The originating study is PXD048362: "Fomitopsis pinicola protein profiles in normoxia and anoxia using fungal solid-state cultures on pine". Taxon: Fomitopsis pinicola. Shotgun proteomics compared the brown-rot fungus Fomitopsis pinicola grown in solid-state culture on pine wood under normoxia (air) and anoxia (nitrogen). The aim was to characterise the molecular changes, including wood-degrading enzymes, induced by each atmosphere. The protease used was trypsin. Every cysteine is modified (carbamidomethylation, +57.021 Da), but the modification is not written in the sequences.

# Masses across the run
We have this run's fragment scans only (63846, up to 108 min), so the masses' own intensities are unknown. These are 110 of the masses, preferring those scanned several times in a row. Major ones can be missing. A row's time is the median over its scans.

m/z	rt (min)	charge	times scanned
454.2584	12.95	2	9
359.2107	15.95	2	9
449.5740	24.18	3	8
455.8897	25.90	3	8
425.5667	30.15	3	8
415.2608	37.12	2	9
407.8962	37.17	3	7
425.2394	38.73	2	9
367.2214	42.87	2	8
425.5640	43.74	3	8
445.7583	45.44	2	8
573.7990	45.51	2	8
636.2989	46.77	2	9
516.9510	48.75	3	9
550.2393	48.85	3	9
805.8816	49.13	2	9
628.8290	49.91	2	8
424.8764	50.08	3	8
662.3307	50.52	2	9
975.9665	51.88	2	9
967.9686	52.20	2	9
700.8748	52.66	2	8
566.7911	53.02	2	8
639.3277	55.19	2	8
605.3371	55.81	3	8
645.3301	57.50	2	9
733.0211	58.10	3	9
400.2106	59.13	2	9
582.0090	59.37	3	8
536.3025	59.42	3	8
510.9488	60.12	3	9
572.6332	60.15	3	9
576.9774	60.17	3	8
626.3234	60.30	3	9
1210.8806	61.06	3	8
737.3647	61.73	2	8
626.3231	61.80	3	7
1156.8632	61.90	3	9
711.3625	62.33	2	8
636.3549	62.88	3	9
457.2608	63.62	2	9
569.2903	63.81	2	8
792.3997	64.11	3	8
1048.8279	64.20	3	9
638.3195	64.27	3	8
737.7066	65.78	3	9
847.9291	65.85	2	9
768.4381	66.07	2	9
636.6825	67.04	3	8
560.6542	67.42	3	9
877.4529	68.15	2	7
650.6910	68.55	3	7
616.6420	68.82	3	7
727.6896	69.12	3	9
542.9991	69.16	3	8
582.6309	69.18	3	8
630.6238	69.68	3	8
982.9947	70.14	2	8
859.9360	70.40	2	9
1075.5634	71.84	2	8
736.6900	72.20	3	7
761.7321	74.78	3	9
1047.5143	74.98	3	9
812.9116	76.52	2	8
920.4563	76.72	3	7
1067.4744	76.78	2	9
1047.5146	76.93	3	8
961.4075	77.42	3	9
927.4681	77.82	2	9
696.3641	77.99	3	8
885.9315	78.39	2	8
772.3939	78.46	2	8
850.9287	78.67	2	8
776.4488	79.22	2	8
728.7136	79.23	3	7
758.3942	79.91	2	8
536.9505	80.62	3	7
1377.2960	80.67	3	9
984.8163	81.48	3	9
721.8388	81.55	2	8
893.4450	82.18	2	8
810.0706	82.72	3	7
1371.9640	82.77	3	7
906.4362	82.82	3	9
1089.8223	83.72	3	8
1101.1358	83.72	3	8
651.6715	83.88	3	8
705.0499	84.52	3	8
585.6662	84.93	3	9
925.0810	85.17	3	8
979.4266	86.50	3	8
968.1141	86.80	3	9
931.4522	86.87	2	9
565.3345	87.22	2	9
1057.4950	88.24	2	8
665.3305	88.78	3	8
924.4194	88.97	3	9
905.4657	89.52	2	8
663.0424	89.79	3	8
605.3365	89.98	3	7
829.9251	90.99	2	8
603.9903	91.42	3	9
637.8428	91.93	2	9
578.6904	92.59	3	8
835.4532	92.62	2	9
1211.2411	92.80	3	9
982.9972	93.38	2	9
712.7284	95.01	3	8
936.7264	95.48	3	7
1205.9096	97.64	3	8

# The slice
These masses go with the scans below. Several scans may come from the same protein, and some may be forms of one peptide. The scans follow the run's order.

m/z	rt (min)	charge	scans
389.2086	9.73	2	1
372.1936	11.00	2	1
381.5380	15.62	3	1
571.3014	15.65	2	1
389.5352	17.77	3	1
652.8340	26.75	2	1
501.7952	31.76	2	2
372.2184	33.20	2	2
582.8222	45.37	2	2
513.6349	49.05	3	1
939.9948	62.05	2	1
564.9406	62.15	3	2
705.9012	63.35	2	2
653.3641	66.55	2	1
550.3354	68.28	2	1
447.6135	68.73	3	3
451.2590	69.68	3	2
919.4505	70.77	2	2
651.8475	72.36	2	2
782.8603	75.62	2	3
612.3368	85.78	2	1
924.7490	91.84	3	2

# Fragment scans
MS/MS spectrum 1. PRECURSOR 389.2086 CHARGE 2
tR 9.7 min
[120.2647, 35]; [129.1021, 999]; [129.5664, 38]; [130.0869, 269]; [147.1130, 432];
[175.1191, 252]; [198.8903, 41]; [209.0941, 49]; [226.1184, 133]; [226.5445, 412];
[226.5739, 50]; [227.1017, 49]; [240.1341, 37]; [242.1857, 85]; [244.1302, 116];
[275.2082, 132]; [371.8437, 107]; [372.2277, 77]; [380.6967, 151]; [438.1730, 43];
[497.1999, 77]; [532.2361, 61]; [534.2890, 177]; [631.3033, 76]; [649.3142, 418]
Peptide candidates:
1. KDGSGSVK: 0.85
Source protein: PH domain-containing protein (FOMPIDRAFT_1063443, S8DLV3, Fomitopsis schrenkii)
Matched peaks:
ion	m/z
y1-H2O	129.1021
y1-NH3	130.0869
y1	147.1130
b2-H2O	226.1184
b2-NH3	227.1017
b2	244.1302
y4-H2O	372.2277
parent-NH3(2+)	380.6967
b6	532.2361
y6	534.2890
b7	631.3033
y7	649.3142

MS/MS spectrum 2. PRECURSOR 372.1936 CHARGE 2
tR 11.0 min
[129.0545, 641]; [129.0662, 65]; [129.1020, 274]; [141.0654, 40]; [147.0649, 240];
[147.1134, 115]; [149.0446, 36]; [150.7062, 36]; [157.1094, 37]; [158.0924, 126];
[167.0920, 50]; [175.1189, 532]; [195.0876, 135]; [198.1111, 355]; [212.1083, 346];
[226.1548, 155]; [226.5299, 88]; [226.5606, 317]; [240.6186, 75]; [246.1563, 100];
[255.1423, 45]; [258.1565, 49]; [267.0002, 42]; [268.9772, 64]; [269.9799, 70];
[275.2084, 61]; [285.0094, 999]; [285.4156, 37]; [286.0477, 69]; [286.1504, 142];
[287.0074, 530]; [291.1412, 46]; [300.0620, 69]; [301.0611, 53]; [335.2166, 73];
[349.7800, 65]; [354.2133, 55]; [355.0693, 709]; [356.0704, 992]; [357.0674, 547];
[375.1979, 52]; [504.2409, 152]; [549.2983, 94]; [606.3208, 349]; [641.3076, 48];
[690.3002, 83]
Peptide candidates:
1. HGSTVSR: 0.30
Source protein: PH domain-containing protein (FOMPIDRAFT_1063443, S8DLV3, Fomitopsis schrenkii), if the peptide is right
Matched peaks:
ion	m/z
y1-H2O	157.1094
y1-NH3	158.0924
a2	167.0920
y1	175.1189
b2	195.0876
y5	549.2983
y6	606.3208

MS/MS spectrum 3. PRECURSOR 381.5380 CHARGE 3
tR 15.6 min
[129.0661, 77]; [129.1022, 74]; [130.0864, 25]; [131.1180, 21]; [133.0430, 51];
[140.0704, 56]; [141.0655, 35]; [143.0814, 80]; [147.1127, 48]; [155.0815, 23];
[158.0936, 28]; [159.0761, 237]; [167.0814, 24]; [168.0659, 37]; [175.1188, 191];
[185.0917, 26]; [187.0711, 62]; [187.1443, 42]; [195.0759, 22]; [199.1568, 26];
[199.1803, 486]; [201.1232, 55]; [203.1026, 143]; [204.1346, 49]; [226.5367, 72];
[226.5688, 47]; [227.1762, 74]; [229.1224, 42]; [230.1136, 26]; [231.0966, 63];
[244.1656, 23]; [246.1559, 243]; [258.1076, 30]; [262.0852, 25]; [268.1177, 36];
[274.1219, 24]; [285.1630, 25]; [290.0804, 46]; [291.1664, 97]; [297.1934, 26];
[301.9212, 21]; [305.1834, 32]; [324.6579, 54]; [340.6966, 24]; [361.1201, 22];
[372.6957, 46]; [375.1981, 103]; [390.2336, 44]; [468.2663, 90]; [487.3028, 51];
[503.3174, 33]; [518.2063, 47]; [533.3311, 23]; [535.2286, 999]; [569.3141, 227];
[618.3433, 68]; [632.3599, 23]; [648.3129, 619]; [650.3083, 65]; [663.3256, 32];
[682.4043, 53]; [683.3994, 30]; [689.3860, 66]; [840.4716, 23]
Peptide candidates:
1. TEAGTITGHVR with an M+1 precursor: 0.99
Source protein: Coatomer subunit beta (FOMPIDRAFT_1159068, S8FZ77, Fomitopsis schrenkii)
Matched peaks:
ion	m/z
y1-NH3	158.0936
y1	175.1188
a2	203.1026
b2	231.0966
y5(2+)	285.1630
parent-H2O(3+)	375.1981
y4	468.2663
y5	569.3141
y6	682.4043
y8	840.4716

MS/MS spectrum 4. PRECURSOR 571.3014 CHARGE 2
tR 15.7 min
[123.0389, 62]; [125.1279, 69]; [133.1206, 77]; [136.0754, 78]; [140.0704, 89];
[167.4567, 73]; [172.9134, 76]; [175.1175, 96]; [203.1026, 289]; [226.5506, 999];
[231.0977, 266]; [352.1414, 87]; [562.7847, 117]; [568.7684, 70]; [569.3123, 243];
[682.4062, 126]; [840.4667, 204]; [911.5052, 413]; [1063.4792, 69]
Peptide candidates:
1. TEAGTITGHVR: 0.99
Source protein: Coatomer subunit beta (FOMPIDRAFT_1159068, S8FZ77, Fomitopsis schrenkii)
Matched peaks:
ion	m/z
y1	175.1175
a2	203.1026
b2	231.0977
parent-NH3(2+)	562.7847
y5	569.3123
y6	682.4062
y8	840.4667
y9	911.5052

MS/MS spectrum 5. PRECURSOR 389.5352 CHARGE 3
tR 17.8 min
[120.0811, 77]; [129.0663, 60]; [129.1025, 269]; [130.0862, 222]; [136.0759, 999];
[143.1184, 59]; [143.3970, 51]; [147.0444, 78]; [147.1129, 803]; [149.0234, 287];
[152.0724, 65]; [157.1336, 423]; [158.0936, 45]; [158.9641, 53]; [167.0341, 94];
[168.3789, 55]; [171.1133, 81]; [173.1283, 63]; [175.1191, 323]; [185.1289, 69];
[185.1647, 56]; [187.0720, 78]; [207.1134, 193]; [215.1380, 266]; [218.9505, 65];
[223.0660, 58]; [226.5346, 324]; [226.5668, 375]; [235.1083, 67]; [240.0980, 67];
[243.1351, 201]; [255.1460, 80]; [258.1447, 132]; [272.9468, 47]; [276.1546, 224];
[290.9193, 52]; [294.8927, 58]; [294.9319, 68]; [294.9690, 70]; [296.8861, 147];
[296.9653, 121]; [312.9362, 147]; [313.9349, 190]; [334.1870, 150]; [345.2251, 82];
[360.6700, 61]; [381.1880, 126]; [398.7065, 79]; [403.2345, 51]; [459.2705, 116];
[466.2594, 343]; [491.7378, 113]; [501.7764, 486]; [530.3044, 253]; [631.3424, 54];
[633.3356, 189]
Peptide candidates:
1. AIADEHANLGR: 0.99
Source protein: PH domain-containing protein (FOMPIDRAFT_1063443, S8DLV3, Fomitopsis schrenkii)
Matched peaks:
ion	m/z
a2	157.1336
y1-NH3	158.0936
y1	175.1191
b2	185.1289
y6(2+)	334.1870
y3	345.2251
y7(2+)	398.7065
y4	459.2705
y9(2+)	491.7378
y5	530.3044

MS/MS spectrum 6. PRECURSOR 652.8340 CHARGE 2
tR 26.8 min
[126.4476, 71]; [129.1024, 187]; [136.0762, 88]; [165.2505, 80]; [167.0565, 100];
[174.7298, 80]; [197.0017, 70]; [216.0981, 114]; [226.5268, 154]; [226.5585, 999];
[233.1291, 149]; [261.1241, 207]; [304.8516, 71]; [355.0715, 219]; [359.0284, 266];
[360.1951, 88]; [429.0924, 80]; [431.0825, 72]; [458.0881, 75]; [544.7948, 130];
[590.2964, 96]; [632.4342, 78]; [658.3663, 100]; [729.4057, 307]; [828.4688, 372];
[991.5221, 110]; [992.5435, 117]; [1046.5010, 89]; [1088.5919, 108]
Peptide candidates:
1. TDPYVANQAVAR: 0.90
Source protein: PH domain-containing protein (FOMPIDRAFT_1063443, S8DLV3, Fomitopsis schrenkii)
Matched peaks:
ion	m/z
imm. Y	136.0762
PYV internal	360.1951
y10(2+)	544.7948
y6	658.3663
y7	729.4057
y8	828.4688
y9	991.5221
y10	1088.5919

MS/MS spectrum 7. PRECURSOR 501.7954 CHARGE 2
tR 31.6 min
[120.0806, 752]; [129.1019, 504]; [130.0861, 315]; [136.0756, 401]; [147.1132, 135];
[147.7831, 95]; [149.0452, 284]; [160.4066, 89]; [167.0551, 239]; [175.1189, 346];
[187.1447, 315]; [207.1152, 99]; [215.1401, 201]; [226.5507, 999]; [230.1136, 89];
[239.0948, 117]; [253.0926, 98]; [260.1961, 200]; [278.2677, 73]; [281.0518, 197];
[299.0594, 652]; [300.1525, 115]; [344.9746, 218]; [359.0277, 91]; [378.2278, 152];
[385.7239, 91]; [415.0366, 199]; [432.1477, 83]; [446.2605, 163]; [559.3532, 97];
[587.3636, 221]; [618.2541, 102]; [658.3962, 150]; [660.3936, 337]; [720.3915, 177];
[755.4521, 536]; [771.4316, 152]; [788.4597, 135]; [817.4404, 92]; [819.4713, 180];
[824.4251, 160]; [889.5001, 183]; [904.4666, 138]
Peptide candidates:
1. LTQTLGEIK: 0.99
Source protein: Coatomer subunit beta (FOMPIDRAFT_1159068, S8FZ77, Fomitopsis schrenkii)
Matched peaks:
ion	m/z
y1-H2O	129.1019
y1-NH3	130.0861
y1	147.1132
a2	187.1447
b2	215.1401
y2	260.1961
y7-H2O(2+)	385.7239
y4	446.2605
y5	559.3532
y6	660.3936
y7-NH3	771.4316
y7	788.4597
y8	889.5001

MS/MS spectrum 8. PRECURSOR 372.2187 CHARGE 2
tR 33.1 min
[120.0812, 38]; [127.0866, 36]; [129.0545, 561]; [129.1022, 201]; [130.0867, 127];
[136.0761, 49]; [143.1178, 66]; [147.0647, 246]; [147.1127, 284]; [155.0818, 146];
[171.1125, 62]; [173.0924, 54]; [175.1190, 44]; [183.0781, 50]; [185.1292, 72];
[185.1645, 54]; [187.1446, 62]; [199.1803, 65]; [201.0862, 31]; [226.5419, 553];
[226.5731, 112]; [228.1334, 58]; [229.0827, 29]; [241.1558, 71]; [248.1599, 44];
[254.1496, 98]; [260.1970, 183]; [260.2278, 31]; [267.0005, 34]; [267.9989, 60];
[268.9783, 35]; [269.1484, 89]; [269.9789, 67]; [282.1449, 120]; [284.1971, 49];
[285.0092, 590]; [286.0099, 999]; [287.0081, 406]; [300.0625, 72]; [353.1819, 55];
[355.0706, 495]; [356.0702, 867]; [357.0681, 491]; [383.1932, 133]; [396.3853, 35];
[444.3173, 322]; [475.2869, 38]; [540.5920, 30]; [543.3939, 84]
Peptide candidates: unassigned

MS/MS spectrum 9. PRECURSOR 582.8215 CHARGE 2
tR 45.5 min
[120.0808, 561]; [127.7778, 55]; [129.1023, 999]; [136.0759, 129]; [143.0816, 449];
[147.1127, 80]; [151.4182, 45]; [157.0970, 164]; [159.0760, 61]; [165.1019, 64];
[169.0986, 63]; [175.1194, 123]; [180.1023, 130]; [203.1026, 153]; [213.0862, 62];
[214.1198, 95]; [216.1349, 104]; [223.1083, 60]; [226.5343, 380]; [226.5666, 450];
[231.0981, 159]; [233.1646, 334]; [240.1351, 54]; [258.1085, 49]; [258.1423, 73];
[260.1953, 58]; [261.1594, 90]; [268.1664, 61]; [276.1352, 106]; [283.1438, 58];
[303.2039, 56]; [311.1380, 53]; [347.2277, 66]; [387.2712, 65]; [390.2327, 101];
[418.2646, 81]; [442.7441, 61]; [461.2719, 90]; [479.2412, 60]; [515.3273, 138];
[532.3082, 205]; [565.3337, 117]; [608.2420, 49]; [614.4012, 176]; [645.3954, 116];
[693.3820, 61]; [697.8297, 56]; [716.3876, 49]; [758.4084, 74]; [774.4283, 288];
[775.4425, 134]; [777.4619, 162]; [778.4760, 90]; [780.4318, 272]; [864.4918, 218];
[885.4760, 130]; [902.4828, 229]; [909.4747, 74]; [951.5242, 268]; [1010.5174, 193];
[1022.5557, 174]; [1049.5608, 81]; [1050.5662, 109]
Peptide candidates:
1. AAASSYVQLVR: 0.99
Source protein: Coatomer subunit beta (FOMPIDRAFT_1159068, S8FZ77, Fomitopsis schrenkii)
Matched peaks:
ion	m/z
imm. Y	136.0759
b2	143.0816
y1	175.1194
b3	214.1198
b4-H2O	283.1438
y3	387.2712
y4	515.3273
y5	614.4012
y6	777.4619
y7	864.4918
y8	951.5242
y9	1022.5557
Probably co-isolated: IFQEIAASGVK (2+), giving y1 147.1127, b2 261.1594, y3 303.2039, y4 390.2327, y5 461.2719, y6 532.3082, y7 645.3954, y10 1049.5608

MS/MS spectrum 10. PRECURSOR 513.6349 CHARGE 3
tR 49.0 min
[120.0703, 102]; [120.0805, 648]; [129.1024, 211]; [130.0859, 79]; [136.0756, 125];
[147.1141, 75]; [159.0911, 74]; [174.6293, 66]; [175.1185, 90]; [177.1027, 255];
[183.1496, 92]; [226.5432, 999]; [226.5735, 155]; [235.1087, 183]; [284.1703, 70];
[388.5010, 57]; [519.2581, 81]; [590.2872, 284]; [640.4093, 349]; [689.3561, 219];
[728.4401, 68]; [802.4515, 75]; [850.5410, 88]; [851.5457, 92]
Peptide candidates:
1. KVLGEIPIVASEQR: 0.90
Source protein: Coatomer subunit beta (FOMPIDRAFT_1159068, S8FZ77, Fomitopsis schrenkii)
Matched peaks:
ion	m/z
y1	175.1185
y4	519.2581
y5	590.2872
b6	640.4093
y6	689.3561
y7	802.4515
b8	850.5410
b8 isotope	851.5457

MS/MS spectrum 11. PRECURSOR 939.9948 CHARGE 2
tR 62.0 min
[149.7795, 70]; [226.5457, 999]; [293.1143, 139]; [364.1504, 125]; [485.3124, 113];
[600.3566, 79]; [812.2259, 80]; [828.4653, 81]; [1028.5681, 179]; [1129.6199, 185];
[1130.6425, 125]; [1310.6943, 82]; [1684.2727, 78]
Peptide candidates:
1. YEAATTLTSLTQNPAAVK: 0.90
Source protein: Coatomer subunit beta (FOMPIDRAFT_1159068, S8FZ77, Fomitopsis schrenkii)
Matched peaks:
ion	m/z
b2	293.1143
b3	364.1504
y5	485.3124
y8	828.4653
y10	1028.5681
y11	1129.6199

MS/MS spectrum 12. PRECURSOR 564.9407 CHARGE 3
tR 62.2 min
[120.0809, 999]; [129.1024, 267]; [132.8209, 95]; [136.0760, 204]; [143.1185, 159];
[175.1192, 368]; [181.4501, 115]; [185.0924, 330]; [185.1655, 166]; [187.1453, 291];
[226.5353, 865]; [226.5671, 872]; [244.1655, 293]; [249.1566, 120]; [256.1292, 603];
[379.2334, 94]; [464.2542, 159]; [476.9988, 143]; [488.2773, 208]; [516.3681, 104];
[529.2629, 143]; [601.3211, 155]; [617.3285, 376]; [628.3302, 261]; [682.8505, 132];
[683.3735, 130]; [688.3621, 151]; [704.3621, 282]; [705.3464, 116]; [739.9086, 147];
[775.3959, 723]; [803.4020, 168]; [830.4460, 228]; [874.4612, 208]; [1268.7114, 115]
Peptide candidates:
1. KAVDDVFDDAEDVVR: 0.99
Source protein: Coatomer subunit beta (FOMPIDRAFT_1159068, S8FZ77, Fomitopsis schrenkii)
Matched peaks:
ion	m/z
imm. F	120.0809
y1	175.1192
b5-H2O(2+)	256.1292
y4	488.2773
b5	529.2629
y5	617.3285
b6	628.3302
y6	688.3621
b7	775.3959
y7	803.4020

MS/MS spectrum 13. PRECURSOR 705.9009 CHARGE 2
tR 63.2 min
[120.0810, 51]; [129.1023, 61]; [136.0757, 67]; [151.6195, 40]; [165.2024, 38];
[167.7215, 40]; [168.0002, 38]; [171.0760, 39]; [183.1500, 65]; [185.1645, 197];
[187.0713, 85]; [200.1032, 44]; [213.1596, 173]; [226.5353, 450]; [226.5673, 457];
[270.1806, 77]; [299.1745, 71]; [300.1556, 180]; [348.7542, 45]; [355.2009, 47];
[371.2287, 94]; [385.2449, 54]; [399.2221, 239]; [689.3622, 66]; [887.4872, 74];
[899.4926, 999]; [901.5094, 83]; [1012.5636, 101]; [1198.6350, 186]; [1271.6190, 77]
Peptide candidates:
1. VLGEIPIVASEQR: 0.90
Source protein: Coatomer subunit beta (FOMPIDRAFT_1159068, S8FZ77, Fomitopsis schrenkii)
Matched peaks:
ion	m/z
a2	185.1645
GE internal	187.0713
b2	213.1596
b3	270.1806
LGE internal	300.1556
a4	371.2287
b4	399.2221
y6	689.3622
y8	899.4926
y9	1012.5636
y11	1198.6350

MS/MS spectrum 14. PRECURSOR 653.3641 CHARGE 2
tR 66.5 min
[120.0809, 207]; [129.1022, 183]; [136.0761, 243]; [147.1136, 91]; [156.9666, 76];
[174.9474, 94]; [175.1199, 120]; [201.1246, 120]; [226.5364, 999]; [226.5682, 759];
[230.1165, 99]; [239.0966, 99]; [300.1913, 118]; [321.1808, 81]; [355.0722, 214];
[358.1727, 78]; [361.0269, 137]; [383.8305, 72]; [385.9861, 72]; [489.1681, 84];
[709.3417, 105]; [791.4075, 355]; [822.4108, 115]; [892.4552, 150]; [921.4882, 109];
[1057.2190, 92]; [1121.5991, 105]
Peptide candidates:
1. AISIVLNMTTSR: 0.90
Source protein: Coatomer subunit beta (FOMPIDRAFT_1159068, S8FZ77, Fomitopsis schrenkii)
Matched peaks:
ion	m/z
y1	175.1199
y6	709.3417
y7	822.4108
y8	921.4882
y10	1121.5991

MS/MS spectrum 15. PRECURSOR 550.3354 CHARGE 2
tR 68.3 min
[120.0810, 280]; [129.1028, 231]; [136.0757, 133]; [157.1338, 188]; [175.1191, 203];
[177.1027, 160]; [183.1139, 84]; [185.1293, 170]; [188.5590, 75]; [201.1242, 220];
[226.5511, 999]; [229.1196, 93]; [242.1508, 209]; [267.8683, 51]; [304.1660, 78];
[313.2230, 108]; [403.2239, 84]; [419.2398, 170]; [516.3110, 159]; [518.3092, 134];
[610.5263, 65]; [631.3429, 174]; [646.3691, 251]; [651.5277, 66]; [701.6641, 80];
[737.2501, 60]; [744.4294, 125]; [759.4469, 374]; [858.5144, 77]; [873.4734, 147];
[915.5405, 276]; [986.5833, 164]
Peptide candidates:
1. LAGVIQVPFR: 0.99
Source protein: PH domain-containing protein (FOMPIDRAFT_1063443, S8DLV3, Fomitopsis schrenkii)
Matched peaks:
ion	m/z
imm. F	120.0810
a2	157.1338
y1	175.1191
b2	185.1293
b3	242.1508
y3	419.2398
y4	518.3092
y5	646.3691
y6	759.4469
y7	858.5144
y8	915.5405
y9	986.5833
Probably co-isolated: EVELDLLDR (2+), giving b2 229.1196, y4 516.3110, y5 631.3429, y6 744.4294, y7 873.4734

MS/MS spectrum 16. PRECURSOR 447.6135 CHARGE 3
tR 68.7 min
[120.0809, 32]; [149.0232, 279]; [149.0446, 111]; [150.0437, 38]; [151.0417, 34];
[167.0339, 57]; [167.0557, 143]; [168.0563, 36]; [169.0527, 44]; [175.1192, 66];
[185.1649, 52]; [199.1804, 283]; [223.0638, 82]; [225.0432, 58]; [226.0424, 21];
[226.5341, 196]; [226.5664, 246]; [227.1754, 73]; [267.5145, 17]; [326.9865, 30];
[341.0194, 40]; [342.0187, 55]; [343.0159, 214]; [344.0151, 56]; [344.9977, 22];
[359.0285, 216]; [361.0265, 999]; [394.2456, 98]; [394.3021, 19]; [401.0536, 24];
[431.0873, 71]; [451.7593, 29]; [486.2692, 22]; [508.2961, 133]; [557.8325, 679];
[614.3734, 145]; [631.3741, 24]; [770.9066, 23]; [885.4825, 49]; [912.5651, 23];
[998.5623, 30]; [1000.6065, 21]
Peptide candidates:
1. LIVLDRLETLR: 0.99
Source protein: Coatomer subunit beta (FOMPIDRAFT_1159068, S8FZ77, Fomitopsis schrenkii)
Matched peaks:
ion	m/z
y1	175.1192
a2	199.1804
b2	227.1754
y6(2+)	394.2456
y7(2+)	451.7593
y8(2+)	508.2961
y9(2+)	557.8325
y10(2+)	614.3734
y5	631.3741
y7-NH3	885.4825
y8-NH3	998.5623

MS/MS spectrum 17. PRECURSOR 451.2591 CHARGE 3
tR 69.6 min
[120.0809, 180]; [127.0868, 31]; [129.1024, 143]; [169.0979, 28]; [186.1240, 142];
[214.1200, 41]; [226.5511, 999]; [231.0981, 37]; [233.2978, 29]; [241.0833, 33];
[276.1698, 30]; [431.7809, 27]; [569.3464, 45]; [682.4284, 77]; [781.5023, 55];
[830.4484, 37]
Peptide candidates:
1. NVEEVVLFFKK: 0.90
Source protein: Coatomer subunit beta (FOMPIDRAFT_1159068, S8FZ77, Fomitopsis schrenkii)
Matched peaks:
ion	m/z
imm. F	120.0809
y1-H2O	129.1024
a2	186.1240
b2	214.1200
y4	569.3464
y5	682.4284
y6	781.5023

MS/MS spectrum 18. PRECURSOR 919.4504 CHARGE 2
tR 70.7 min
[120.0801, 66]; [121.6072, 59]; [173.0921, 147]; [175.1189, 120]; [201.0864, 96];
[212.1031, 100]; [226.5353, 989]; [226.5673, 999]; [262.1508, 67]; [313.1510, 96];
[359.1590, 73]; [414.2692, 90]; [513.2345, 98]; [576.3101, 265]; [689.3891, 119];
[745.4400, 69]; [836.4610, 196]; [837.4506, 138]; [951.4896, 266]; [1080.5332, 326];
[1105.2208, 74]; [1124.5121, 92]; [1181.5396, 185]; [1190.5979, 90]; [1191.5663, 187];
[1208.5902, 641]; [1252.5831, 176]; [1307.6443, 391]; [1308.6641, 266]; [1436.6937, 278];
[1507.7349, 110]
Peptide candidates:
1. ATGTAEVQEDFISNLSR: 0.99
Source protein: Coatomer subunit beta (FOMPIDRAFT_1159068, S8FZ77, Fomitopsis schrenkii)
Matched peaks:
ion	m/z
imm. F	120.0801
b2	173.0921
y1	175.1189
AE internal	201.0864
b3-H2O	212.1031
y2	262.1508
b4-H2O	313.1510
GTAE internal	359.1590
b6-H2O	513.2345
y5	576.3101
y6	689.3891
y7	836.4610
y8	951.4896
y9	1080.5332
y10-NH3	1191.5663
y10	1208.5902
y12	1436.6937
y13	1507.7349

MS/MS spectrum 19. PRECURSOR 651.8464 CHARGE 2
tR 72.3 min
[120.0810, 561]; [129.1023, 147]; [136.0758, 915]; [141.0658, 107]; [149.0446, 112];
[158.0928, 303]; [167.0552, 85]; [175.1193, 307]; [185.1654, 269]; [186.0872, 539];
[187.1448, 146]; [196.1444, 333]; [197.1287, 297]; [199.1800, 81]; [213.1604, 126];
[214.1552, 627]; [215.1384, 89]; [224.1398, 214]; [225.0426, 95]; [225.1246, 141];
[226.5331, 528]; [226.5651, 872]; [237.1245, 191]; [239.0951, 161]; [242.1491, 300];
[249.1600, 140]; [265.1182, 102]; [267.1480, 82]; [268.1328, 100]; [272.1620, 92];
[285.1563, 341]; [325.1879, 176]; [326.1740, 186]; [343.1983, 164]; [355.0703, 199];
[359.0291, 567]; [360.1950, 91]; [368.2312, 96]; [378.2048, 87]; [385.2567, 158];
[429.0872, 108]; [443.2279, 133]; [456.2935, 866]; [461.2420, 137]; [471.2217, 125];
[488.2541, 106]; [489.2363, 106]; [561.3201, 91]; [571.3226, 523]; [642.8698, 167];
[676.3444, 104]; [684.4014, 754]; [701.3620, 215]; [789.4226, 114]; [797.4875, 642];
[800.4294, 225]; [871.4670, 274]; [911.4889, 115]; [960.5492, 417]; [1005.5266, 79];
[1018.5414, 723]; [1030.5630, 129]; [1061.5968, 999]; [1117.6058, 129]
Peptide candidates:
1. NAVFAVYSIYR: 0.99
Source protein: Coatomer subunit beta (FOMPIDRAFT_1159068, S8FZ77, Fomitopsis schrenkii)
Matched peaks:
ion	m/z
imm. F	120.0810
imm. Y	136.0758
a2	158.0928
y1	175.1193
b2	186.0872
b3-H2O	267.1480
b3-NH3	268.1328
b3	285.1563
y5	701.3620
y6	800.4294
y7	871.4670
y8	1018.5414
y9	1117.6058
Probably co-isolated: QLTYLIDAPLR (2+), giving b2 242.1491, b3 343.1983, y3 385.2567, y4 456.2935, y5 571.3226, y6 684.4014, y7 797.4875, y8 960.5492, y9 1061.5968

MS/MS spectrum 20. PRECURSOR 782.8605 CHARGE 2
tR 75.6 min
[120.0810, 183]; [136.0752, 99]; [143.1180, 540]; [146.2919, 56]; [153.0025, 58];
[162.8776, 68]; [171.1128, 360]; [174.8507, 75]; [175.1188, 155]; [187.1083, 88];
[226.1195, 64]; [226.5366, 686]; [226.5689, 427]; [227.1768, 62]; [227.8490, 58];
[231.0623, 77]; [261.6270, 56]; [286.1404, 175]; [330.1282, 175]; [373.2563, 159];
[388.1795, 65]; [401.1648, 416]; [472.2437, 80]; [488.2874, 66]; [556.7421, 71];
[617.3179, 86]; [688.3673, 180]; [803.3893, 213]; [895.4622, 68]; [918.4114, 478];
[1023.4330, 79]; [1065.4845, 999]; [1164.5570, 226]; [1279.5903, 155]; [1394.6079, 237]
Against scan 12, the neutral mass is about 128.09 Da lighter. Shared peaks include that scan's y1, y4, y5, y6 and y7. Shifted by that mass: that scan's b5 to 401.1648 (b4 here).
Peptide candidates:
1. AVDDVFDDAEDVVR: 0.99
Source protein: Coatomer subunit beta (FOMPIDRAFT_1159068, S8FZ77, Fomitopsis schrenkii)
Matched peaks:
ion	m/z
imm. F	120.0810
a2	143.1180
b2	171.1128
y1	175.1188
DD internal	231.0623
b3	286.1404
VDD internal	330.1282
y3	373.2563
b4	401.1648
y4	488.2874
y5	617.3179
y6	688.3673
y7	803.3893
y8	918.4114
y9	1065.4845
y10	1164.5570
y11	1279.5903
y12	1394.6079

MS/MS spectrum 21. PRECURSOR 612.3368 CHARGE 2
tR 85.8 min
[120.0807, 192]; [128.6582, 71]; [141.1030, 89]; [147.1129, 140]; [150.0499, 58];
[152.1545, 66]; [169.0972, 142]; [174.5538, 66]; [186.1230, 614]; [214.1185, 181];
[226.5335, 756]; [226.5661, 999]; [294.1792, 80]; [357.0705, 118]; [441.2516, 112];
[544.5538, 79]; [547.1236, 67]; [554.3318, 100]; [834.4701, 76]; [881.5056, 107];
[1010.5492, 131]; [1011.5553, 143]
Compared with scan 17, the neutral mass is about 128.10 Da lighter. The peaks in common include scan 17's b2. Shifted by that mass: scan 17's y4 to 441.2516 (y3 here), y5 to 554.3318 (y4 here).
Peptide candidates:
1. NVEEVVLFFK: 0.99
Source protein: Coatomer subunit beta (FOMPIDRAFT_1159068, S8FZ77, Fomitopsis schrenkii)
Matched peaks:
ion	m/z
imm. F	120.0807
y1	147.1129
a2	186.1230
b2	214.1185
y2	294.1792
y3	441.2516
y4	554.3318
y7	881.5056
y8	1010.5492
y8 isotope	1011.5553

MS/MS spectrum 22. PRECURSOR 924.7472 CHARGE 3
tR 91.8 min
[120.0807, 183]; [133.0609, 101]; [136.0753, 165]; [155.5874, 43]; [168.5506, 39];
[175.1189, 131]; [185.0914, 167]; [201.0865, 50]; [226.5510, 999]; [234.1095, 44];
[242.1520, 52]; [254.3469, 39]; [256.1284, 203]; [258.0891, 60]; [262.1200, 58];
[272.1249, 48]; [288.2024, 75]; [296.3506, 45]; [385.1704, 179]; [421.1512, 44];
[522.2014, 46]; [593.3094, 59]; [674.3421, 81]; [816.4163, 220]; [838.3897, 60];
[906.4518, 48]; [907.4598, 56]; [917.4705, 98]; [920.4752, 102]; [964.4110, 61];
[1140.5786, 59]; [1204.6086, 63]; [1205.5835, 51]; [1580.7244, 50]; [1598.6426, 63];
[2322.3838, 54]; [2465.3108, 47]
Peptide candidates:
1. (ac)-AAAEAPCYTVVFDDSSETPSTQDLR: 0.90
Source protein: Coatomer subunit beta (FOMPIDRAFT_1159068, S8FZ77, Fomitopsis schrenkii)
Matched peaks:
ion	m/z
imm. F	120.0807
imm. Y	136.0753
y1	175.1189
b2	185.0914
b3	256.1284
AAE internal	272.1249
y2	288.2024
b4	385.1704
PCY internal	421.1512
PCYT internal	522.2014
y7	816.4163
y8	917.4705

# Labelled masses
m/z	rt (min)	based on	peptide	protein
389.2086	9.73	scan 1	KDGSGSVK	PH domain-containing protein (S8DLV3)
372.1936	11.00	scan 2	HGSTVSR (only a guess)	PH domain-containing protein (S8DLV3), if the peptide is right
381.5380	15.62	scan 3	TEAGTITGHVR with an M+1 precursor	Coatomer subunit beta (S8FZ77)
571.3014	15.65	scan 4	TEAGTITGHVR	Coatomer subunit beta (S8FZ77)
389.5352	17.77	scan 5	AIADEHANLGR	PH domain-containing protein (S8DLV3)
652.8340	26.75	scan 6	TDPYVANQAVAR	PH domain-containing protein (S8DLV3)
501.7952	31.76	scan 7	LTQTLGEIK	Coatomer subunit beta (S8FZ77)
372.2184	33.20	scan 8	unlabelled	-
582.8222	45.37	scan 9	AAASSYVQLVR	Coatomer subunit beta (S8FZ77)
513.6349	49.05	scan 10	KVLGEIPIVASEQR	Coatomer subunit beta (S8FZ77)
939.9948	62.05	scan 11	YEAATTLTSLTQNPAAVK	Coatomer subunit beta (S8FZ77)
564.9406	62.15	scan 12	KAVDDVFDDAEDVVR	Coatomer subunit beta (S8FZ77)
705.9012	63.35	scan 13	VLGEIPIVASEQR	Coatomer subunit beta (S8FZ77)
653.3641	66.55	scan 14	AISIVLNMTTSR	Coatomer subunit beta (S8FZ77)
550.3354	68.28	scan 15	LAGVIQVPFR	PH domain-containing protein (S8DLV3)
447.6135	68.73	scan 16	LIVLDRLETLR	Coatomer subunit beta (S8FZ77)
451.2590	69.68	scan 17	NVEEVVLFFKK	Coatomer subunit beta (S8FZ77)
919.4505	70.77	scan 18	ATGTAEVQEDFISNLSR	Coatomer subunit beta (S8FZ77)
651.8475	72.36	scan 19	NAVFAVYSIYR	Coatomer subunit beta (S8FZ77)
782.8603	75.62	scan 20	AVDDVFDDAEDVVR	Coatomer subunit beta (S8FZ77)
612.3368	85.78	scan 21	NVEEVVLFFK	Coatomer subunit beta (S8FZ77)
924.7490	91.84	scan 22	(ac)-AAAEAPCYTVVFDDSSETPSTQDLR	Coatomer subunit beta (S8FZ77)

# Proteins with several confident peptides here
- Scans 1, 5, 6 and 15: 4 peptides of PH domain-containing protein (FOMPIDRAFT_1063443, S8DLV3, Fomitopsis schrenkii). These scans cover residues 83-92, 116-126, 193-204 and 384-391 of its 587 residues. Scan 2 may belong here too.
- Scans 3, 4, 7, 9, 10, 11, 12, 13, 14, 16, 17, 18, 19, 20, 21 and 22: 15 peptides of Coatomer subunit beta (FOMPIDRAFT_1159068, S8FZ77, Fomitopsis schrenkii). These scans cover residues 2-26, 154-164, 262-290, 299-309, 338-360, 439-447, 478-491, 689-720 and 917-927 of its 954 residues.